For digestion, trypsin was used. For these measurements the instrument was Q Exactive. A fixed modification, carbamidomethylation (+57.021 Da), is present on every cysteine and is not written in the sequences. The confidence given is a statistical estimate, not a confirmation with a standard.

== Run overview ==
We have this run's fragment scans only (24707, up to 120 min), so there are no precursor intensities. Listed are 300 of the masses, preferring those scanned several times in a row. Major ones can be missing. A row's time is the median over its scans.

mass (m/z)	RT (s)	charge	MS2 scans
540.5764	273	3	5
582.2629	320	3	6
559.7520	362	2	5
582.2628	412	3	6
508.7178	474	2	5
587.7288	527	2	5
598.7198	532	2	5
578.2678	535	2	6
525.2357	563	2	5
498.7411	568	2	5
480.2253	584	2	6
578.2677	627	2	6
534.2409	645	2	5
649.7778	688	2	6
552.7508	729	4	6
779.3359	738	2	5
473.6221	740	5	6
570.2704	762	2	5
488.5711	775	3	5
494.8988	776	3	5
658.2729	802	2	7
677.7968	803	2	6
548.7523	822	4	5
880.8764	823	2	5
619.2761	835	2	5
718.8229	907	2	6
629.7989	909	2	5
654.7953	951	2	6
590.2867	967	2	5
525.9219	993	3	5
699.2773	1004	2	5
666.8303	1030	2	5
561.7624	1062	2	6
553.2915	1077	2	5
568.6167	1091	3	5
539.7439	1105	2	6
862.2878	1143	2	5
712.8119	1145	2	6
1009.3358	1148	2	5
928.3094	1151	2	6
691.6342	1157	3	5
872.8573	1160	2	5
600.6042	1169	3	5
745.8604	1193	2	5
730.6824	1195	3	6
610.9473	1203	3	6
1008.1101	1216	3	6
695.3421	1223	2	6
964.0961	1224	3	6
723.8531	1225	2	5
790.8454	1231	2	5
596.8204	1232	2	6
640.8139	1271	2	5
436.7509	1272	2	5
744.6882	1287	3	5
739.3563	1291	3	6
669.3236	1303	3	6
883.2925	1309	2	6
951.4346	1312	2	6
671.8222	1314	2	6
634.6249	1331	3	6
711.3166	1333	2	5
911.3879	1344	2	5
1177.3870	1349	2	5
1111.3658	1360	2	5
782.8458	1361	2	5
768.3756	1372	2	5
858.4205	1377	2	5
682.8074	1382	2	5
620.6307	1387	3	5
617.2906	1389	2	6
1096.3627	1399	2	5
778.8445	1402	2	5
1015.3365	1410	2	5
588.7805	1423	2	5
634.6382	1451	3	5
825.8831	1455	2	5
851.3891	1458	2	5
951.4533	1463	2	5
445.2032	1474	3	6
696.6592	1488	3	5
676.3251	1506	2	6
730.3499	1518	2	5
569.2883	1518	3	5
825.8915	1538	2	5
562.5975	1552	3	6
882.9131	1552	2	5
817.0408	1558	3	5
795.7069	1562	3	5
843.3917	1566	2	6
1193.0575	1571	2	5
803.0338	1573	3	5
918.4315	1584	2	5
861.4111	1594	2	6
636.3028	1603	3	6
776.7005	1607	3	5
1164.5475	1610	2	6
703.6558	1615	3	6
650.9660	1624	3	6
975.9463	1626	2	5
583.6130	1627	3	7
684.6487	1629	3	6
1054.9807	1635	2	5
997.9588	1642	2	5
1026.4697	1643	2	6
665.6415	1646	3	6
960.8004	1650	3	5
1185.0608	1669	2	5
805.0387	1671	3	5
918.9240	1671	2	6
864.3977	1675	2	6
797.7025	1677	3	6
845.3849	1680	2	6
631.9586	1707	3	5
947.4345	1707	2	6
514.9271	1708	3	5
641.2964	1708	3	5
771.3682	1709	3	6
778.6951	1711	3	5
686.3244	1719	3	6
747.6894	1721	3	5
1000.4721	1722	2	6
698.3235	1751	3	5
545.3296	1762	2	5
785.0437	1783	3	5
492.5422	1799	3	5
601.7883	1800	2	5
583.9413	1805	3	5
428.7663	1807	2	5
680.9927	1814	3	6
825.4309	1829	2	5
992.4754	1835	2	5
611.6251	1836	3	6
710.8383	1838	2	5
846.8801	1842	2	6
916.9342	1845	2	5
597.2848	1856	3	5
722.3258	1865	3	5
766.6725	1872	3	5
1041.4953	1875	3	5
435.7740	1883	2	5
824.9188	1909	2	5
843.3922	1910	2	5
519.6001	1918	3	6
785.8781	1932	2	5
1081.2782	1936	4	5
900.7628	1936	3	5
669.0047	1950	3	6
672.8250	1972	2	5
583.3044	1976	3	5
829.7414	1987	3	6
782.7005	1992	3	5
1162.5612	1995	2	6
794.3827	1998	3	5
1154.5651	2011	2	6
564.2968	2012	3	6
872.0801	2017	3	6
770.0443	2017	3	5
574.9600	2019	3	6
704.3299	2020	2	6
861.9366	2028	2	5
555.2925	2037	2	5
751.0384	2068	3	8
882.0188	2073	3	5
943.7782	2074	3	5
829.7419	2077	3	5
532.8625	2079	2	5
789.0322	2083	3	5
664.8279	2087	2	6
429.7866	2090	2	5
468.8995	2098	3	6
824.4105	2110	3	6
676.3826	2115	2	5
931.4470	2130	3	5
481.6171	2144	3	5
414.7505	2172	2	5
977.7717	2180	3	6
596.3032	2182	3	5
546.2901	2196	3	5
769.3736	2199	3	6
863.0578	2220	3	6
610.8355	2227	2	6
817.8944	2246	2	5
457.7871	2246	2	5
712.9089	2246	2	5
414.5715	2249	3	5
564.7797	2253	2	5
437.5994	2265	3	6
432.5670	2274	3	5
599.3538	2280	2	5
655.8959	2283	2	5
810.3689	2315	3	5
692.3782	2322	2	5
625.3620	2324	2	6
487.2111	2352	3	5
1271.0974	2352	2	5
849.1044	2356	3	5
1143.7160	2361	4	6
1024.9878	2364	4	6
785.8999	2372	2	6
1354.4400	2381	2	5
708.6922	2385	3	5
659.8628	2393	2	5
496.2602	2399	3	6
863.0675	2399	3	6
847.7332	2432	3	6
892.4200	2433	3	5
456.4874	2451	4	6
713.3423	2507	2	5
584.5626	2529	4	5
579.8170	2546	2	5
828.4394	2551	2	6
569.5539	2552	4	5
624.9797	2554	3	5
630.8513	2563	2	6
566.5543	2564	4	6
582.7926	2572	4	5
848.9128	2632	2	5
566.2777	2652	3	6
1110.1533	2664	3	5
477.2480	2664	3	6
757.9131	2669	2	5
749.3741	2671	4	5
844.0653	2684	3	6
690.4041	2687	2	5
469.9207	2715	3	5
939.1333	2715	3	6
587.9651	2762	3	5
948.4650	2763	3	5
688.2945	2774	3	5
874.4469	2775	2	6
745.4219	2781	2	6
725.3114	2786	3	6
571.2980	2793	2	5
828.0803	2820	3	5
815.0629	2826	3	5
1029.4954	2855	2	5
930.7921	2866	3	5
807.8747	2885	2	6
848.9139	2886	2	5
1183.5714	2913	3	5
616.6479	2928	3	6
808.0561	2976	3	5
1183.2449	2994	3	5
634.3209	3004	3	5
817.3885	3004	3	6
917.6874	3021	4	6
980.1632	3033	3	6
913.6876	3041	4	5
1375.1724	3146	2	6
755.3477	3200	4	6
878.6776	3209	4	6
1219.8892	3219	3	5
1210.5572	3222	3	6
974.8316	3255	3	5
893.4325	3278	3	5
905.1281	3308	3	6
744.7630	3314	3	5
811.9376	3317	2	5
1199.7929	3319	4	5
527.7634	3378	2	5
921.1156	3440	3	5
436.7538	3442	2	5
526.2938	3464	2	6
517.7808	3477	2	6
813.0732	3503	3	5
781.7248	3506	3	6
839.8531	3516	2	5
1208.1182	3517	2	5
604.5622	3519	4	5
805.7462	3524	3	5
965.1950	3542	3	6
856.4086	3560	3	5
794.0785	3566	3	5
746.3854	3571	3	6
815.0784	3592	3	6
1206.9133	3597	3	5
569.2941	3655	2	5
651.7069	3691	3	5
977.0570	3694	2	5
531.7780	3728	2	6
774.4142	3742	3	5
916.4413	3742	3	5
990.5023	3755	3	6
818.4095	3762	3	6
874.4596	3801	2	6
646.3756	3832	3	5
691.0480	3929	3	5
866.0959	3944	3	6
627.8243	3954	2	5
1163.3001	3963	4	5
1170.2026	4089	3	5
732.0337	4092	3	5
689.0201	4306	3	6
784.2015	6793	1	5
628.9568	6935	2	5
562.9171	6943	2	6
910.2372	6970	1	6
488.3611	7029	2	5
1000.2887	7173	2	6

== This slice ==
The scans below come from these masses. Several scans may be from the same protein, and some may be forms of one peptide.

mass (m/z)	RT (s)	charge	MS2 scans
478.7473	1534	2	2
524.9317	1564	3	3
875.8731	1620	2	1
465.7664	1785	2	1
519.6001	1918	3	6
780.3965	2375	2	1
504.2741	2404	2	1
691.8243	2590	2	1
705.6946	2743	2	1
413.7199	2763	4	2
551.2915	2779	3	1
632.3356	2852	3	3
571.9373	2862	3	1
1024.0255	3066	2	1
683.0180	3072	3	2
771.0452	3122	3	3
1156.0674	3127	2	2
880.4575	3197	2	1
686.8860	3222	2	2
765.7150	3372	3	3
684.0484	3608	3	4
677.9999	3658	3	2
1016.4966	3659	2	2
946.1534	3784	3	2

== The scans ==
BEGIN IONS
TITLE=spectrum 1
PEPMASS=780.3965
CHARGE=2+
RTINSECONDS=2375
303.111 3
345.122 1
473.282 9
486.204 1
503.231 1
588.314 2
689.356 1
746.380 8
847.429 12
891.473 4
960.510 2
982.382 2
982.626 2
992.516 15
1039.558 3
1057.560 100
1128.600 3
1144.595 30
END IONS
Sequences that fit: {"MGNISPLTGTNGEIR": 0.99}
Ions assigned: b3 at 303.111, b5-NH3 at 486.204, b5 at 503.231, y5 at 588.314, y6 at 689.356, y7 at 746.380, y8 at 847.429, y9 at 960.510, y10-H2O at 1039.558, y10 at 1057.560, y11 at 1144.595

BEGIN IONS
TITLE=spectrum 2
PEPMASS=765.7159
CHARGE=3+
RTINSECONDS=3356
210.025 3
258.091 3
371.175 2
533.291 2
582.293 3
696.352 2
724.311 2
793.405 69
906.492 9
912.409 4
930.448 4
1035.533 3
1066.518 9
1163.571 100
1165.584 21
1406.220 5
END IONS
Sequences that fit: {"LTCGQVTSTLAPCLPYLMNR": 0.90}
Ions assigned: PC internal at 258.091, PCL internal at 371.175, y4 at 533.291, y9^2 at 582.293, y5 at 696.352, y6 at 793.405, y7 at 906.492, y8 at 1066.518, y9 at 1163.571

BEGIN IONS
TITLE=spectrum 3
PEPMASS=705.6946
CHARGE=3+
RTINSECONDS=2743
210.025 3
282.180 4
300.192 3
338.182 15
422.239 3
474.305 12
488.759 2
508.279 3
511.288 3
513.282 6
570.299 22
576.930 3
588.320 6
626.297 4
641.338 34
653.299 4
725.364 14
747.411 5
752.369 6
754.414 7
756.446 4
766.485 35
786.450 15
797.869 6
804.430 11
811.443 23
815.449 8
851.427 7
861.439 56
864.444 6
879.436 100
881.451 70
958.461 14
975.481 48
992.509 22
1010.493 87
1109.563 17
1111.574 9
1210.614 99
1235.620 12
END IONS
Sequences that fit: {"GLLHSDQQLFNGGSADSIVR at M+1": 0.90}
Ions assigned: SIV-H2O internal at 282.180, SIV internal at 300.192, LHS internal at 338.182, y4 at 474.305, b5 at 508.279, b10^2 at 570.299, y7 at 747.411, y8 at 804.430, y9 at 861.439, b8 at 879.436, y10-NH3 at 958.461, y10 at 975.481, b9 at 992.509, y12 at 1235.620

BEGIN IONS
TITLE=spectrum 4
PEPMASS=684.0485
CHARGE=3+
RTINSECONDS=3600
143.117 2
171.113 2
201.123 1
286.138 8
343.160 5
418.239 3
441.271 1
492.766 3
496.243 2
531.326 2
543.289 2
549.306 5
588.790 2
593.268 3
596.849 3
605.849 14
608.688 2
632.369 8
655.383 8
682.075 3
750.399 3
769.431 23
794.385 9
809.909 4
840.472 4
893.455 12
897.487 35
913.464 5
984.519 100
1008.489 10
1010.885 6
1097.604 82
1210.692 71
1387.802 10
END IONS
Sequences that fit: {"GLDLNDLVLLSGAHTIGVSR": 0.99}
Ions assigned: a2 at 143.117, b2 at 171.113, LS internal at 201.123, b3 at 286.138, DLN internal at 343.160, y4 at 418.239, DLVL internal at 441.271, y10^2 at 492.766, b5-NH3 at 496.243, y5 at 531.326, y11^2 at 549.306, y12-H2O^2 at 596.849, y12^2 at 605.849, y6 at 632.369, y13^2 at 655.383, y7 at 769.431, y8 at 840.472, y9 at 897.487, y10 at 984.519, y11 at 1097.604

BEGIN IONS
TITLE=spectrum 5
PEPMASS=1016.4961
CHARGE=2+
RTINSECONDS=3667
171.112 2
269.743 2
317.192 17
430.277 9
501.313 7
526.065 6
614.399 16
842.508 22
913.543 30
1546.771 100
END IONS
Sequences that fit: {"NTCPNVSVSCADILAIAAR": 0.90}
Ions assigned: y3 at 317.192, y4 at 430.277, y5 at 501.313, y6 at 614.399, y8 at 842.508, y9 at 913.543

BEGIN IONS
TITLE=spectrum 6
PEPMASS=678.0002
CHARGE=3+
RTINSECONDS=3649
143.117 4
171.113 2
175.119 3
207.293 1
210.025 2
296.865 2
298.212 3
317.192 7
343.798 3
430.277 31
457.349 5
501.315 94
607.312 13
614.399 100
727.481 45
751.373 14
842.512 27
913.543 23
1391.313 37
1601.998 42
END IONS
The same neutral mass as scan 5, at another charge and at about the same time. Recurring here: scan 5's y3, y4, y5, y6, y8 and y9.
Sequences that fit: {"NTCPNVSVSCADILAIAAR": 0.90}
Ions assigned: y1 at 175.119, ILA internal at 298.212, y3 at 317.192, y4 at 430.277, y5 at 501.315, y6 at 614.399, y7 at 727.481, y8 at 842.512, y9 at 913.543

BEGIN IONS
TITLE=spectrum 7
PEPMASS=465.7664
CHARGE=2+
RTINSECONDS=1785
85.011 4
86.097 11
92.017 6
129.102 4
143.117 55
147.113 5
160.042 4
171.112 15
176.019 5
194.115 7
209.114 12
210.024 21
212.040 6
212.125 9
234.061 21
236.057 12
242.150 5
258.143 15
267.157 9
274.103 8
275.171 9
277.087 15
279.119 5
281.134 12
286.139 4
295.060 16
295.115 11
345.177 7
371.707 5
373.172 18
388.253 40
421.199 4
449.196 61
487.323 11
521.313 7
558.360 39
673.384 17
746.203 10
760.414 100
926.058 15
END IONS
Sequences that fit: {"GLSDAVLQK": 0.99}
Ions assigned: imm. L/I at 86.097, y1-H2O at 129.102, a2 at 143.117, y1 at 147.113, b2 at 171.112, LQ internal at 242.150, b3 at 258.143, SDA internal at 274.103, y2 at 275.171, DAV internal at 286.139, a4 at 345.177, y7-H2O^2 at 371.707, b4 at 373.172, y3 at 388.253, y4 at 487.323, y5 at 558.360, y6 at 673.384, y7 at 760.414

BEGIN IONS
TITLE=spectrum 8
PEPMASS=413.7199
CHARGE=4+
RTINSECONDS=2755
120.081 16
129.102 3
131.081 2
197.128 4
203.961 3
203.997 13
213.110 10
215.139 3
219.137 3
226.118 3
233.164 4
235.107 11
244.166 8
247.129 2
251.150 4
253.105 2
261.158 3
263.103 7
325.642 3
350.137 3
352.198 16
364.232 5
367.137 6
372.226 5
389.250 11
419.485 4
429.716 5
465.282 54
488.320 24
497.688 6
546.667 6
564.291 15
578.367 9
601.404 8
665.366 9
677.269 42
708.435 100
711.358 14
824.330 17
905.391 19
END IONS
Sequences that fit: {"FDNHYFINLVNKK": 0.99}
Ions assigned: imm. F at 120.081, y1-H2O at 129.102, a2 at 235.107, b2 at 263.103, DNH internal at 367.137, y3-NH3 at 372.226, y3 at 389.250, y4 at 488.320, y5 at 601.404, b5 at 677.269, b6 at 824.330

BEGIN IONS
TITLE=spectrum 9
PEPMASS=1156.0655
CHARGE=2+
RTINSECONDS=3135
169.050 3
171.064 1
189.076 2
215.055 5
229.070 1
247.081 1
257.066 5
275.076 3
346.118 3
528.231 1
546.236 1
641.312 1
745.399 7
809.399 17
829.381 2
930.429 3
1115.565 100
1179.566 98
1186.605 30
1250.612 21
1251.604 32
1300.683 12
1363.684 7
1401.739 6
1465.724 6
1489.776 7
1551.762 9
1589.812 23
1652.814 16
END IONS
Sequences that fit: {"LTCGQVTSTLAPCLPYLM[+15.9949]NR": 0.90}
Ions assigned: CGQ internal at 346.118, b6-H2O at 641.312, y6-CH4SO at 745.399, y6 at 809.399, b8-H2O at 829.381, b9-H2O at 930.429, y9-CH4SO at 1115.565, y9 at 1179.566, y10-CH4SO at 1186.605, y10 at 1250.612, y11 at 1363.684, y13 at 1551.762, y14 at 1652.814

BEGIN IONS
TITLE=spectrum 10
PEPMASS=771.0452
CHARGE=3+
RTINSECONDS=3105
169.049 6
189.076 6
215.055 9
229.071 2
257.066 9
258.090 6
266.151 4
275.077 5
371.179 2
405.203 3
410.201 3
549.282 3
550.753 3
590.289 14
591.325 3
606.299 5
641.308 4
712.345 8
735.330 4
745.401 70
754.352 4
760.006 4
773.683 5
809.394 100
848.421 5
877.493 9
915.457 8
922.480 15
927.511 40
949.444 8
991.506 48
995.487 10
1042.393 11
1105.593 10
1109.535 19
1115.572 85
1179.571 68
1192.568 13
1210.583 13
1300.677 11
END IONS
Against scan 2, the neutral mass is about 15.99 Da heavier. Shifted by that mass: scan 2's y4 to 549.282, y5 to 712.345, y6 to 809.394, y7 to 922.480, y9 to 1179.571.
Sequences that fit: {"LTCGQVTSTLAPCLPYLM[+15.9949]NR": 0.90}
Ions assigned: y6^2 at 405.203, y4 at 549.282, y9^2 at 590.289, b6-H2O at 641.308, y5 at 712.345, y6-CH4SO at 745.401, y6 at 809.394, y7 at 922.480, y9-CH4SO at 1115.572, y9 at 1179.571

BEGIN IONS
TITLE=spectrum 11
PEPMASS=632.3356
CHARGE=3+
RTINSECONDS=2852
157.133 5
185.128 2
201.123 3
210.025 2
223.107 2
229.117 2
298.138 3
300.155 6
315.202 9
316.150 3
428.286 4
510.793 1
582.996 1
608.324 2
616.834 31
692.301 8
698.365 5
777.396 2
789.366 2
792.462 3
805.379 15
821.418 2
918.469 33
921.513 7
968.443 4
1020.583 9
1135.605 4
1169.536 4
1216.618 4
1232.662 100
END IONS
Sequences that fit: {"AIDISYPDVENHILPAK": 0.99}
Ions assigned: a2 at 157.133, b2 at 185.128, y2-NH3 at 201.123, ID internal at 229.117, DIS-H2O internal at 298.138, b3 at 300.155, y3 at 315.202, DIS internal at 316.150, y4 at 428.286, y9^2 at 510.793, y11-NH3^2 at 608.324, y11^2 at 616.834, PDVENH internal at 692.301, y12^2 at 698.365, y8 at 921.513, y9 at 1020.583, y10 at 1135.605, y11 at 1232.662

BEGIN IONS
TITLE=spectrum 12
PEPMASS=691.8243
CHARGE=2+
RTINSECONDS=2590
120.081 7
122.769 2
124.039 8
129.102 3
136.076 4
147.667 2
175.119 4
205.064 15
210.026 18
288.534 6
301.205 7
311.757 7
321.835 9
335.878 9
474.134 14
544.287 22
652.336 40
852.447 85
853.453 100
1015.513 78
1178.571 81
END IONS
Sequences that fit: {"GM[+15.9949]YYSLTFSAAR": 0.90}
Ions assigned: imm. F at 120.081, imm. Y at 136.076, y1 at 175.119, b2 at 205.064, y6 at 652.336, y8 at 852.447, y9 at 1015.513, y10 at 1178.571

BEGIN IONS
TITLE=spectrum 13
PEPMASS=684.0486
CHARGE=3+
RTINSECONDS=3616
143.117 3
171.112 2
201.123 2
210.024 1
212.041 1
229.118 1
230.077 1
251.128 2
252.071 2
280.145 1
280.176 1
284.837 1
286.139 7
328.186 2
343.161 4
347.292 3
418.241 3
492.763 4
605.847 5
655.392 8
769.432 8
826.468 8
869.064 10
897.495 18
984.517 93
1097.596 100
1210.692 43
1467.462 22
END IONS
Same precursor as scan 4 and at about the same time. Shared peaks include scan 4's y4, y7, y9, y10, y10^2, y11, y12^2 and y13^2.
Sequences that fit: {"GLDLNDLVLLSGAHTIGVSR": 0.99}
Ions assigned: a2 at 143.117, b2 at 171.112, LS internal at 201.123, LD internal at 229.118, ND internal at 230.077, b3 at 286.139, DLV internal at 328.186, DLN internal at 343.161, y4 at 418.241, y10^2 at 492.763, y12^2 at 605.847, y13^2 at 655.392, y7 at 769.432, y16^2 at 826.468, y9 at 897.495, y10 at 984.517, y11 at 1097.596

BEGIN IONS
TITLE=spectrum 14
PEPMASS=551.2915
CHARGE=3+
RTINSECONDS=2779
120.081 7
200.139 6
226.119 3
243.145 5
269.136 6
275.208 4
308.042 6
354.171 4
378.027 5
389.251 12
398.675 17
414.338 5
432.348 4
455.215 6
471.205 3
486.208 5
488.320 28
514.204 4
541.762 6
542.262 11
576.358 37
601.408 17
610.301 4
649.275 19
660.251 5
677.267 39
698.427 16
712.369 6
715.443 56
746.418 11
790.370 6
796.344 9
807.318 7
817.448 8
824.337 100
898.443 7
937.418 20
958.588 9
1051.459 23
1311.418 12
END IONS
Same neutral mass as scan 8, in a different charge state and at about the same time. Shared peaks include that scan's b5, b6, y3, y4 and y5.
Sequences that fit: {"FDNHYFINLVNKK": 0.98}
Ions assigned: imm. F at 120.081, NK internal at 243.145, y2 at 275.208, y3 at 389.251, a4 at 486.208, y4 at 488.320, b4 at 514.204, y5 at 601.408, a5 at 649.275, b5 at 677.267, y6 at 715.443, a6 at 796.344, b6 at 824.337, b7 at 937.418, b8 at 1051.459

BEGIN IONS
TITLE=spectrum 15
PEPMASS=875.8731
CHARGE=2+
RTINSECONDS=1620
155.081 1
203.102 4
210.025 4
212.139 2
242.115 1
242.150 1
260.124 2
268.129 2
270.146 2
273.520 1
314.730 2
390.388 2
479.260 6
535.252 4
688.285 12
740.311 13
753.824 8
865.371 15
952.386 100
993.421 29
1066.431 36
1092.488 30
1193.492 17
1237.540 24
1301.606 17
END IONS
Sequences that fit: {"SPNTDGINPDSCTNMK": 0.60, "something else": 0.40}
Ions assigned: y6 at 740.311, y8 at 952.386, b10-H2O at 993.421, y9 at 1066.431

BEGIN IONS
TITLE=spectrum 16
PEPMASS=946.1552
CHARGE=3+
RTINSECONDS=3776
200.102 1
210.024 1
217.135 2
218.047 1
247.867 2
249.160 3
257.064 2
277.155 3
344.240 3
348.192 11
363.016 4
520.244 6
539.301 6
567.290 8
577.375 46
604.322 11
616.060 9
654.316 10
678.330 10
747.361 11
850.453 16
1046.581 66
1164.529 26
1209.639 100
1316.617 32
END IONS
Sequences that fit: {"YIAVGNEVSPLNGNAQYVPFVINAMR": 0.90}
Ions assigned: AQ internal at 200.102, a2 at 249.160, b2 at 277.155, b3 at 348.192, PLNGNA internal at 567.290, y5 at 604.322, b7 at 747.361, y7 at 850.453, y9 at 1046.581, y10 at 1209.639

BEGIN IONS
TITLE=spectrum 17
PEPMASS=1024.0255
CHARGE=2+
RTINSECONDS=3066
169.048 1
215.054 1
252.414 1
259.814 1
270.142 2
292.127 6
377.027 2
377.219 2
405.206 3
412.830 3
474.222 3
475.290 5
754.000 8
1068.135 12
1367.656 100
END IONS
Sequences that fit: {"SFGLFKPDLSTTYDAGLSK": 0.60, "something else": 0.40}
Ions assigned: b3 at 292.127, a4 at 377.219, b4 at 405.206, y5 at 475.290, y13 at 1367.656

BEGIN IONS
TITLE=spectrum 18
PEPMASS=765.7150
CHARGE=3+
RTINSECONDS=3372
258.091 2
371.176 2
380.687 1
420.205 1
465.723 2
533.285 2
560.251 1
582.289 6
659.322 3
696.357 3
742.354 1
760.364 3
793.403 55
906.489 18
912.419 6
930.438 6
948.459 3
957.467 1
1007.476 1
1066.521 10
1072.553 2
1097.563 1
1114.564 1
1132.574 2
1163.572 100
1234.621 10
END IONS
Same precursor as scan 2 and at about the same time. Shared peaks include that scan's y4, y5, y6, y7, y8, y9 and y9^2.
Sequences that fit: {"LTCGQVTSTLAPCLPYLMNR": 0.99}
Ions assigned: PC internal at 258.091, PCL internal at 371.176, y3 at 420.205, y4 at 533.285, b5 at 560.251, y9^2 at 582.289, b6 at 659.322, y5 at 696.357, b7-H2O at 742.354, b7 at 760.364, y6 at 793.403, y7 at 906.489, b9-H2O at 930.438, b9 at 948.459, y8 at 1066.521, b11-H2O at 1114.564, b11 at 1132.574, y9 at 1163.572, y10 at 1234.621

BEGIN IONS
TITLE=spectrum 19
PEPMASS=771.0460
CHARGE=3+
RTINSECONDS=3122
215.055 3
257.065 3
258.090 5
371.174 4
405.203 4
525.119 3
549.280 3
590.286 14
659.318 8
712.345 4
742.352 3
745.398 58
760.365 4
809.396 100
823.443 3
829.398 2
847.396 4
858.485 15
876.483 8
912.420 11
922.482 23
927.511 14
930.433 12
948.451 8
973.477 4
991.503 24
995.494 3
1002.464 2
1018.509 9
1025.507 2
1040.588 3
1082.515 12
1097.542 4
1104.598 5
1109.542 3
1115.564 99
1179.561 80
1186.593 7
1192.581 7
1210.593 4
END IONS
The same precursor as scan 10 and at about the same time. Shared peaks include scan 10's y4, y5, y6, y6^2, y7, y9 and y9^2.
Sequences that fit: {"LTCGQVTSTLAPCLPYLM[+15.9949]NR": 0.99}
Ions assigned: PC internal at 258.090, PCL internal at 371.174, y6^2 at 405.203, y4 at 549.280, y9^2 at 590.286, b6 at 659.318, y5 at 712.345, b7-H2O at 742.352, y6-CH4SO at 745.398, b7 at 760.365, y6 at 809.396, b8-H2O at 829.398, b8 at 847.396, y7-CH4SO at 858.485, y7 at 922.482, b9-H2O at 930.433, b9 at 948.451, y8-CH4SO at 1018.509, y8 at 1082.515, y9-CH4SO at 1115.564, y9 at 1179.561

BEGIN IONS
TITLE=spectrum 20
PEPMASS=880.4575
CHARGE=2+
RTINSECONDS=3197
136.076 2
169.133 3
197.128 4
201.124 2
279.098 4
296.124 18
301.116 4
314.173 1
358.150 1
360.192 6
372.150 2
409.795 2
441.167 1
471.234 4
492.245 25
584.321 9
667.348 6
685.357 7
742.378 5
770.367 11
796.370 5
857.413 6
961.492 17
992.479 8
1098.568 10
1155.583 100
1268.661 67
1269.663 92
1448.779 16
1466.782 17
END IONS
Sequences that fit: {"DGQASLLLYHGIPVYN": 0.99}
Ions assigned: imm. Y at 136.076, PV-CO internal at 169.133, PV internal at 197.128, SL internal at 201.124, y2-NH3 at 279.098, y2 at 296.124, b3 at 301.116, YHG internal at 358.150, PVY internal at 360.192, b4 at 372.150, b5-H2O at 441.167, LYHG internal at 471.234, y4 at 492.245, b7-H2O at 667.348, b7 at 685.357, b9 at 961.492, b10 at 1098.568, b11 at 1155.583, b12 at 1268.661, b12 M+1 at 1269.663

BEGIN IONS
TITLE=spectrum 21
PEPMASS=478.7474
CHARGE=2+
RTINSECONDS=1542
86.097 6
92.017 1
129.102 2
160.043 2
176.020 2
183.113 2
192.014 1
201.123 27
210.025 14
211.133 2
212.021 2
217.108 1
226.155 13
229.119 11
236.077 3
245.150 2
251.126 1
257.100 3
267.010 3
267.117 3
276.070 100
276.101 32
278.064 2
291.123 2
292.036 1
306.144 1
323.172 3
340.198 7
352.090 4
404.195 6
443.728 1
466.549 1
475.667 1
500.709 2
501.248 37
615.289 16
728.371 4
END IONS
Sequences that fit: {"DIINPKPC": 0.99}
Ions assigned: imm. L/I at 86.097, a2 at 201.123, PK internal at 226.155, b2 at 229.119, y4^2 at 251.126, y2 at 276.101, NPK internal at 340.198, y3 at 404.195, y4 at 501.248, y5 at 615.289, y6 at 728.371

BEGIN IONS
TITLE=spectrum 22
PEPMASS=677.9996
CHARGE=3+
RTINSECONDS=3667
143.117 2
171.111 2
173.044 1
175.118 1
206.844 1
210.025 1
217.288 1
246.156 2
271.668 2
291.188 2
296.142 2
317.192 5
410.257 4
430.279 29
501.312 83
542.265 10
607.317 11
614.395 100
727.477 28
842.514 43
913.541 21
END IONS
The same neutral mass as scan 5, at another charge and at about the same time. Recurring here: scan 5's y3, y4, y5, y6, y8 and y9.
Sequences that fit: {"NTCPNVSVSCADILAIAAR": 0.90}
Ions assigned: y1 at 175.118, y2 at 246.156, y3 at 317.192, y4 at 430.279, y5 at 501.312, y6 at 614.395, y7 at 727.477, y8 at 842.514, y9 at 913.541

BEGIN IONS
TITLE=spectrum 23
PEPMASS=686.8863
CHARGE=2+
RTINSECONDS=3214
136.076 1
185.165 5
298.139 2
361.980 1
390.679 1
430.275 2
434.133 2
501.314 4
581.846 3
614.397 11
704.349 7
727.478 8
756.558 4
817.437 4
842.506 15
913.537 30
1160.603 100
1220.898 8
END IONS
Sequences that fit: {"VISCADILALAAR": 0.99}
Ions assigned: a2 at 185.165, y4 at 430.275, SCAD internal at 434.133, y5 at 501.314, y6 at 614.397, y7 at 727.478, y8 at 842.506, y9 at 913.537, y11 at 1160.603

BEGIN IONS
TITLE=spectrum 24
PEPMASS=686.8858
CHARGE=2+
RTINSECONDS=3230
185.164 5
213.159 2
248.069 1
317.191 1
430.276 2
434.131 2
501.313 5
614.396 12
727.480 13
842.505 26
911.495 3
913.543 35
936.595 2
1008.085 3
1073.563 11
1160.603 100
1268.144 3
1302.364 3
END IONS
The same precursor as scan 23 and at about the same time. Shared peaks include scan 23's y4, y5, y6, y7, y8, y9 and y11.
Sequences that fit: {"VISCADILALAAR": 0.99}
Ions assigned: a2 at 185.164, b2 at 213.159, SC internal at 248.069, y3 at 317.191, y4 at 430.276, SCAD internal at 434.131, y5 at 501.313, y6 at 614.396, y7 at 727.480, y8 at 842.505, y9 at 913.543, y10 at 1073.563, y11 at 1160.603

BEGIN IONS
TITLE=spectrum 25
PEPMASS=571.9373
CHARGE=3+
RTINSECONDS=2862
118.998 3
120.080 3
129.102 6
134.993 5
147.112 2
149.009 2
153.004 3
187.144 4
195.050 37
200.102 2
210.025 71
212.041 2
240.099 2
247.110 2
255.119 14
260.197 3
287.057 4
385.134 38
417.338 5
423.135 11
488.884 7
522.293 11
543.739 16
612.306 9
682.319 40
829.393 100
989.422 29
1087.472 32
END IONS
Sequences that fit: {"LKEQEPCFCDFLK": 0.99}
Ions assigned: imm. F at 120.080, y1-H2O at 129.102, y1 at 147.112, y2 at 260.197, FCD internal at 423.135, y4 at 522.293, y8^2 at 543.739, y5 at 682.319, y6 at 829.393, y7 at 989.422

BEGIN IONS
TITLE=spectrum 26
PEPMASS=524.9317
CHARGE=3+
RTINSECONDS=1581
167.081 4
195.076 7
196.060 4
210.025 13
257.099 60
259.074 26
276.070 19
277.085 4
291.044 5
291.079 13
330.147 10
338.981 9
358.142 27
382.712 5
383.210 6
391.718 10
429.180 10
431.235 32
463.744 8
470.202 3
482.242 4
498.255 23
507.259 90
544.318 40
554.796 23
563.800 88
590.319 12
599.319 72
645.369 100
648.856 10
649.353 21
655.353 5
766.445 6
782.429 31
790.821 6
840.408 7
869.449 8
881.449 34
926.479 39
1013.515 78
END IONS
Sequences that fit: {"EM[+15.9949]VALSGSHTIGQAR": 0.99}
Ions assigned: b2-H2O at 259.074, b2 at 277.085, b3-H2O at 358.142, y7-H2O^2 at 382.712, y7-NH3^2 at 383.210, y7^2 at 391.718, b4-H2O at 429.180, y4 at 431.235, y9^2 at 463.744, y10-H2O^2 at 498.255, y10^2 at 507.259, y5 at 544.318, y11-H2O^2 at 554.796, y11^2 at 563.800, y12-H2O^2 at 590.319, y12^2 at 599.319, y6 at 645.369, y13^2 at 648.856, y7 at 782.429, y8 at 869.449, y9 at 926.479, y10 at 1013.515

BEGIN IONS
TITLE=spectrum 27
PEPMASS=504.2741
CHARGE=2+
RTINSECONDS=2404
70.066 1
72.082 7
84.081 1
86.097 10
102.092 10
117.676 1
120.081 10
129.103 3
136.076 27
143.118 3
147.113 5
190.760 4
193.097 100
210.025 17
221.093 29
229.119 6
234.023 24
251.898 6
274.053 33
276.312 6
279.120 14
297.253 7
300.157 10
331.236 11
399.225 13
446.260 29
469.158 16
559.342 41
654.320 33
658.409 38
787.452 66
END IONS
Sequences that fit: {"GYEVIDAIK": 0.99}
Ions assigned: imm. V at 72.082, imm. K-NH3 at 84.081, imm. L/I at 86.097, y1-H2O at 129.103, imm. Y at 136.076, y1 at 147.113, a2 at 193.097, b2 at 221.093, EV internal at 229.119, IDA internal at 300.157, y3 at 331.236, VIDA internal at 399.225, y4 at 446.260, y5 at 559.342, y6 at 658.409, y7 at 787.452

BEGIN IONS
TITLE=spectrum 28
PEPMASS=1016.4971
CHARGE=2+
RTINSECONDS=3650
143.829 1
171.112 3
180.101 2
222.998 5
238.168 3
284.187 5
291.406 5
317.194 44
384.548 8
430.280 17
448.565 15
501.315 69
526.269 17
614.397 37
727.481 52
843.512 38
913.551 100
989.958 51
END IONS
Same neutral mass as scan 6, at another charge and at about the same time. The peaks in common include scan 6's y3, y4, y5, y6, y7 and y9.
Sequences that fit: {"NTCPNVSVSCADILAIAAR": 0.90}
Ions assigned: y3 at 317.194, y4 at 430.280, y5 at 501.315, y6 at 614.397, y7 at 727.481, y9 at 913.551

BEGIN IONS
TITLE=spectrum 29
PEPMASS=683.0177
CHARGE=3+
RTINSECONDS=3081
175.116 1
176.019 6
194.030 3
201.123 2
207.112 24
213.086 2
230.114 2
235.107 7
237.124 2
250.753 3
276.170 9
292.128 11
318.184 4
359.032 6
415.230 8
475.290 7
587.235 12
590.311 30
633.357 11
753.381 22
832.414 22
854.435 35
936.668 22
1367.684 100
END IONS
Sequences that fit: {"SFGLFKPDLSTTYDAGLSK": 0.90}
Ions assigned: LS internal at 201.123, a2 at 207.112, PD internal at 213.086, b2 at 235.107, FK internal at 276.170, b3 at 292.128, FGL internal at 318.184, y5 at 475.290, y6 at 590.311, y7 at 753.381, y8 at 854.435, y13 at 1367.684

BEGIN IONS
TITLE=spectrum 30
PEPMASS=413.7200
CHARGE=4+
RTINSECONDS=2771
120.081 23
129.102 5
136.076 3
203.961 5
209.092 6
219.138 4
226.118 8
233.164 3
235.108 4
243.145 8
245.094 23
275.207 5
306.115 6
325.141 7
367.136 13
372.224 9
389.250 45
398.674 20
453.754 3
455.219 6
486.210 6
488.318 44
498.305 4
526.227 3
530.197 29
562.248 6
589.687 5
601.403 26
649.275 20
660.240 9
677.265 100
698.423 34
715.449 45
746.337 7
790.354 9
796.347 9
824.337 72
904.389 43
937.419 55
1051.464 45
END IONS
Same precursor as scan 8 and at about the same time. Shared peaks include scan 8's b5, b6, y3, y4 and y5.
Sequences that fit: {"FDNHYFINLVNKK": 0.99}
Ions assigned: imm. F at 120.081, y1-H2O at 129.102, imm. Y at 136.076, a2 at 235.108, NK internal at 243.145, b2-H2O at 245.094, y2 at 275.207, DNH internal at 367.136, y3-NH3 at 372.224, y3 at 389.250, y4 at 488.318, DNHY internal at 530.197, y5 at 601.403, a5 at 649.275, b5-NH3 at 660.240, b5 at 677.265, y6-NH3 at 698.423, y6 at 715.449, b6 at 824.337, b7 at 937.419, b8 at 1051.464

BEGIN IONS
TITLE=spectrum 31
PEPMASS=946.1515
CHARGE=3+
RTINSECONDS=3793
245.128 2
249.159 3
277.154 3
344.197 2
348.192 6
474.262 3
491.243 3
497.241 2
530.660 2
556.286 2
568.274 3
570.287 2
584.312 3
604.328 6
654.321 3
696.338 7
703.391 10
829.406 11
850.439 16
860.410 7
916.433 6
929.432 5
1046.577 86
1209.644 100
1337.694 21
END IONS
The same precursor as scan 16 and at about the same time. Recurring here: scan 16's b2, b3, y5, y9 and y10.
Sequences that fit: {"YIAVGNEVSPLNGNAQYVPFVINAMR": 0.90}
Ions assigned: PF internal at 245.128, a2 at 249.159, b2 at 277.154, VPF internal at 344.197, b3 at 348.192, y8^2 at 474.262, y4 at 491.243, y5 at 604.328, y6 at 703.391, b8-NH3 at 829.406, b9-NH3 at 916.433, y9 at 1046.577, y10 at 1209.644, y11 at 1337.694

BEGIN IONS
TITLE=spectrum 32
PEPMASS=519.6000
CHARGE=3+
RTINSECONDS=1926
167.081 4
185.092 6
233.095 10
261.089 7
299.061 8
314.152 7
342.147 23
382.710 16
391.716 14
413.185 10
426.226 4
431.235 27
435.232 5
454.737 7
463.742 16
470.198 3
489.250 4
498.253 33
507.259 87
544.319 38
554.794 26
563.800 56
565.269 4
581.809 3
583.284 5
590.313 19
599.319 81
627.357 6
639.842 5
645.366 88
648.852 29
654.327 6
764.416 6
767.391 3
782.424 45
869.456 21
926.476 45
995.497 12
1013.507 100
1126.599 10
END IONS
Relative to scan 26, this peptide measures about 16.00 Da lighter. Shared peaks include that scan's y8, y9, y9^2, y10, y10^2, y11^2, y12^2 and y13^2. Moved by the same mass: that scan's b2 to 261.089.
Sequences that fit: {"EMVALSGSHTIGQAR": 0.99}
Ions assigned: a2 at 233.095, b2 at 261.089, b3-H2O at 342.147, y7-H2O^2 at 382.710, y7^2 at 391.716, b4-H2O at 413.185, y8-H2O^2 at 426.226, y4 at 431.235, y8^2 at 435.232, y9-H2O^2 at 454.737, y9^2 at 463.742, y10-H2O^2 at 498.253, y10^2 at 507.259, y5 at 544.319, y11-H2O^2 at 554.794, y11^2 at 563.800, b12-H2O^2 at 583.284, y12-H2O^2 at 590.313, y12^2 at 599.319, y6-H2O at 627.357, y13-H2O^2 at 639.842, y6 at 645.366, y13^2 at 648.852, y7-H2O at 764.416, y7 at 782.424, y8 at 869.456, y9 at 926.476, y10-H2O at 995.497, y10 at 1013.507, y11 at 1126.599

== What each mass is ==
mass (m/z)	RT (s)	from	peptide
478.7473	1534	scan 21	DIINPKPC
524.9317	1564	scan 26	EM[+15.9949]VALSGSHTIGQAR
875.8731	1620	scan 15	SPNTDGINPDSCTNMK (uncertain)
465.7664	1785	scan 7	GLSDAVLQK
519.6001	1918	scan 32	EMVALSGSHTIGQAR
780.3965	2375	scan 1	MGNISPLTGTNGEIR
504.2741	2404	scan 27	GYEVIDAIK
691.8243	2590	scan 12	GM[+15.9949]YYSLTFSAAR
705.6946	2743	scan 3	GLLHSDQQLFNGGSADSIVR at M+1
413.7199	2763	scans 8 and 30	FDNHYFINLVNKK
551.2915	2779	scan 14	FDNHYFINLVNKK
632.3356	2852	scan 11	AIDISYPDVENHILPAK
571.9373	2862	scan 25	LKEQEPCFCDFLK
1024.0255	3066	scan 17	SFGLFKPDLSTTYDAGLSK (uncertain)
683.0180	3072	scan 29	SFGLFKPDLSTTYDAGLSK
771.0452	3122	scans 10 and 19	LTCGQVTSTLAPCLPYLM[+15.9949]NR
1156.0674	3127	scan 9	LTCGQVTSTLAPCLPYLM[+15.9949]NR
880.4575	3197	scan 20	DGQASLLLYHGIPVYN
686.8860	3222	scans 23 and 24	VISCADILALAAR
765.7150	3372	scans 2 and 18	LTCGQVTSTLAPCLPYLMNR
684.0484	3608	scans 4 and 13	GLDLNDLVLLSGAHTIGVSR
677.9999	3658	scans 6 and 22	NTCPNVSVSCADILAIAAR
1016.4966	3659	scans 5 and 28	NTCPNVSVSCADILAIAAR
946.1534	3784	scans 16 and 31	YIAVGNEVSPLNGNAQYVPFVINAMR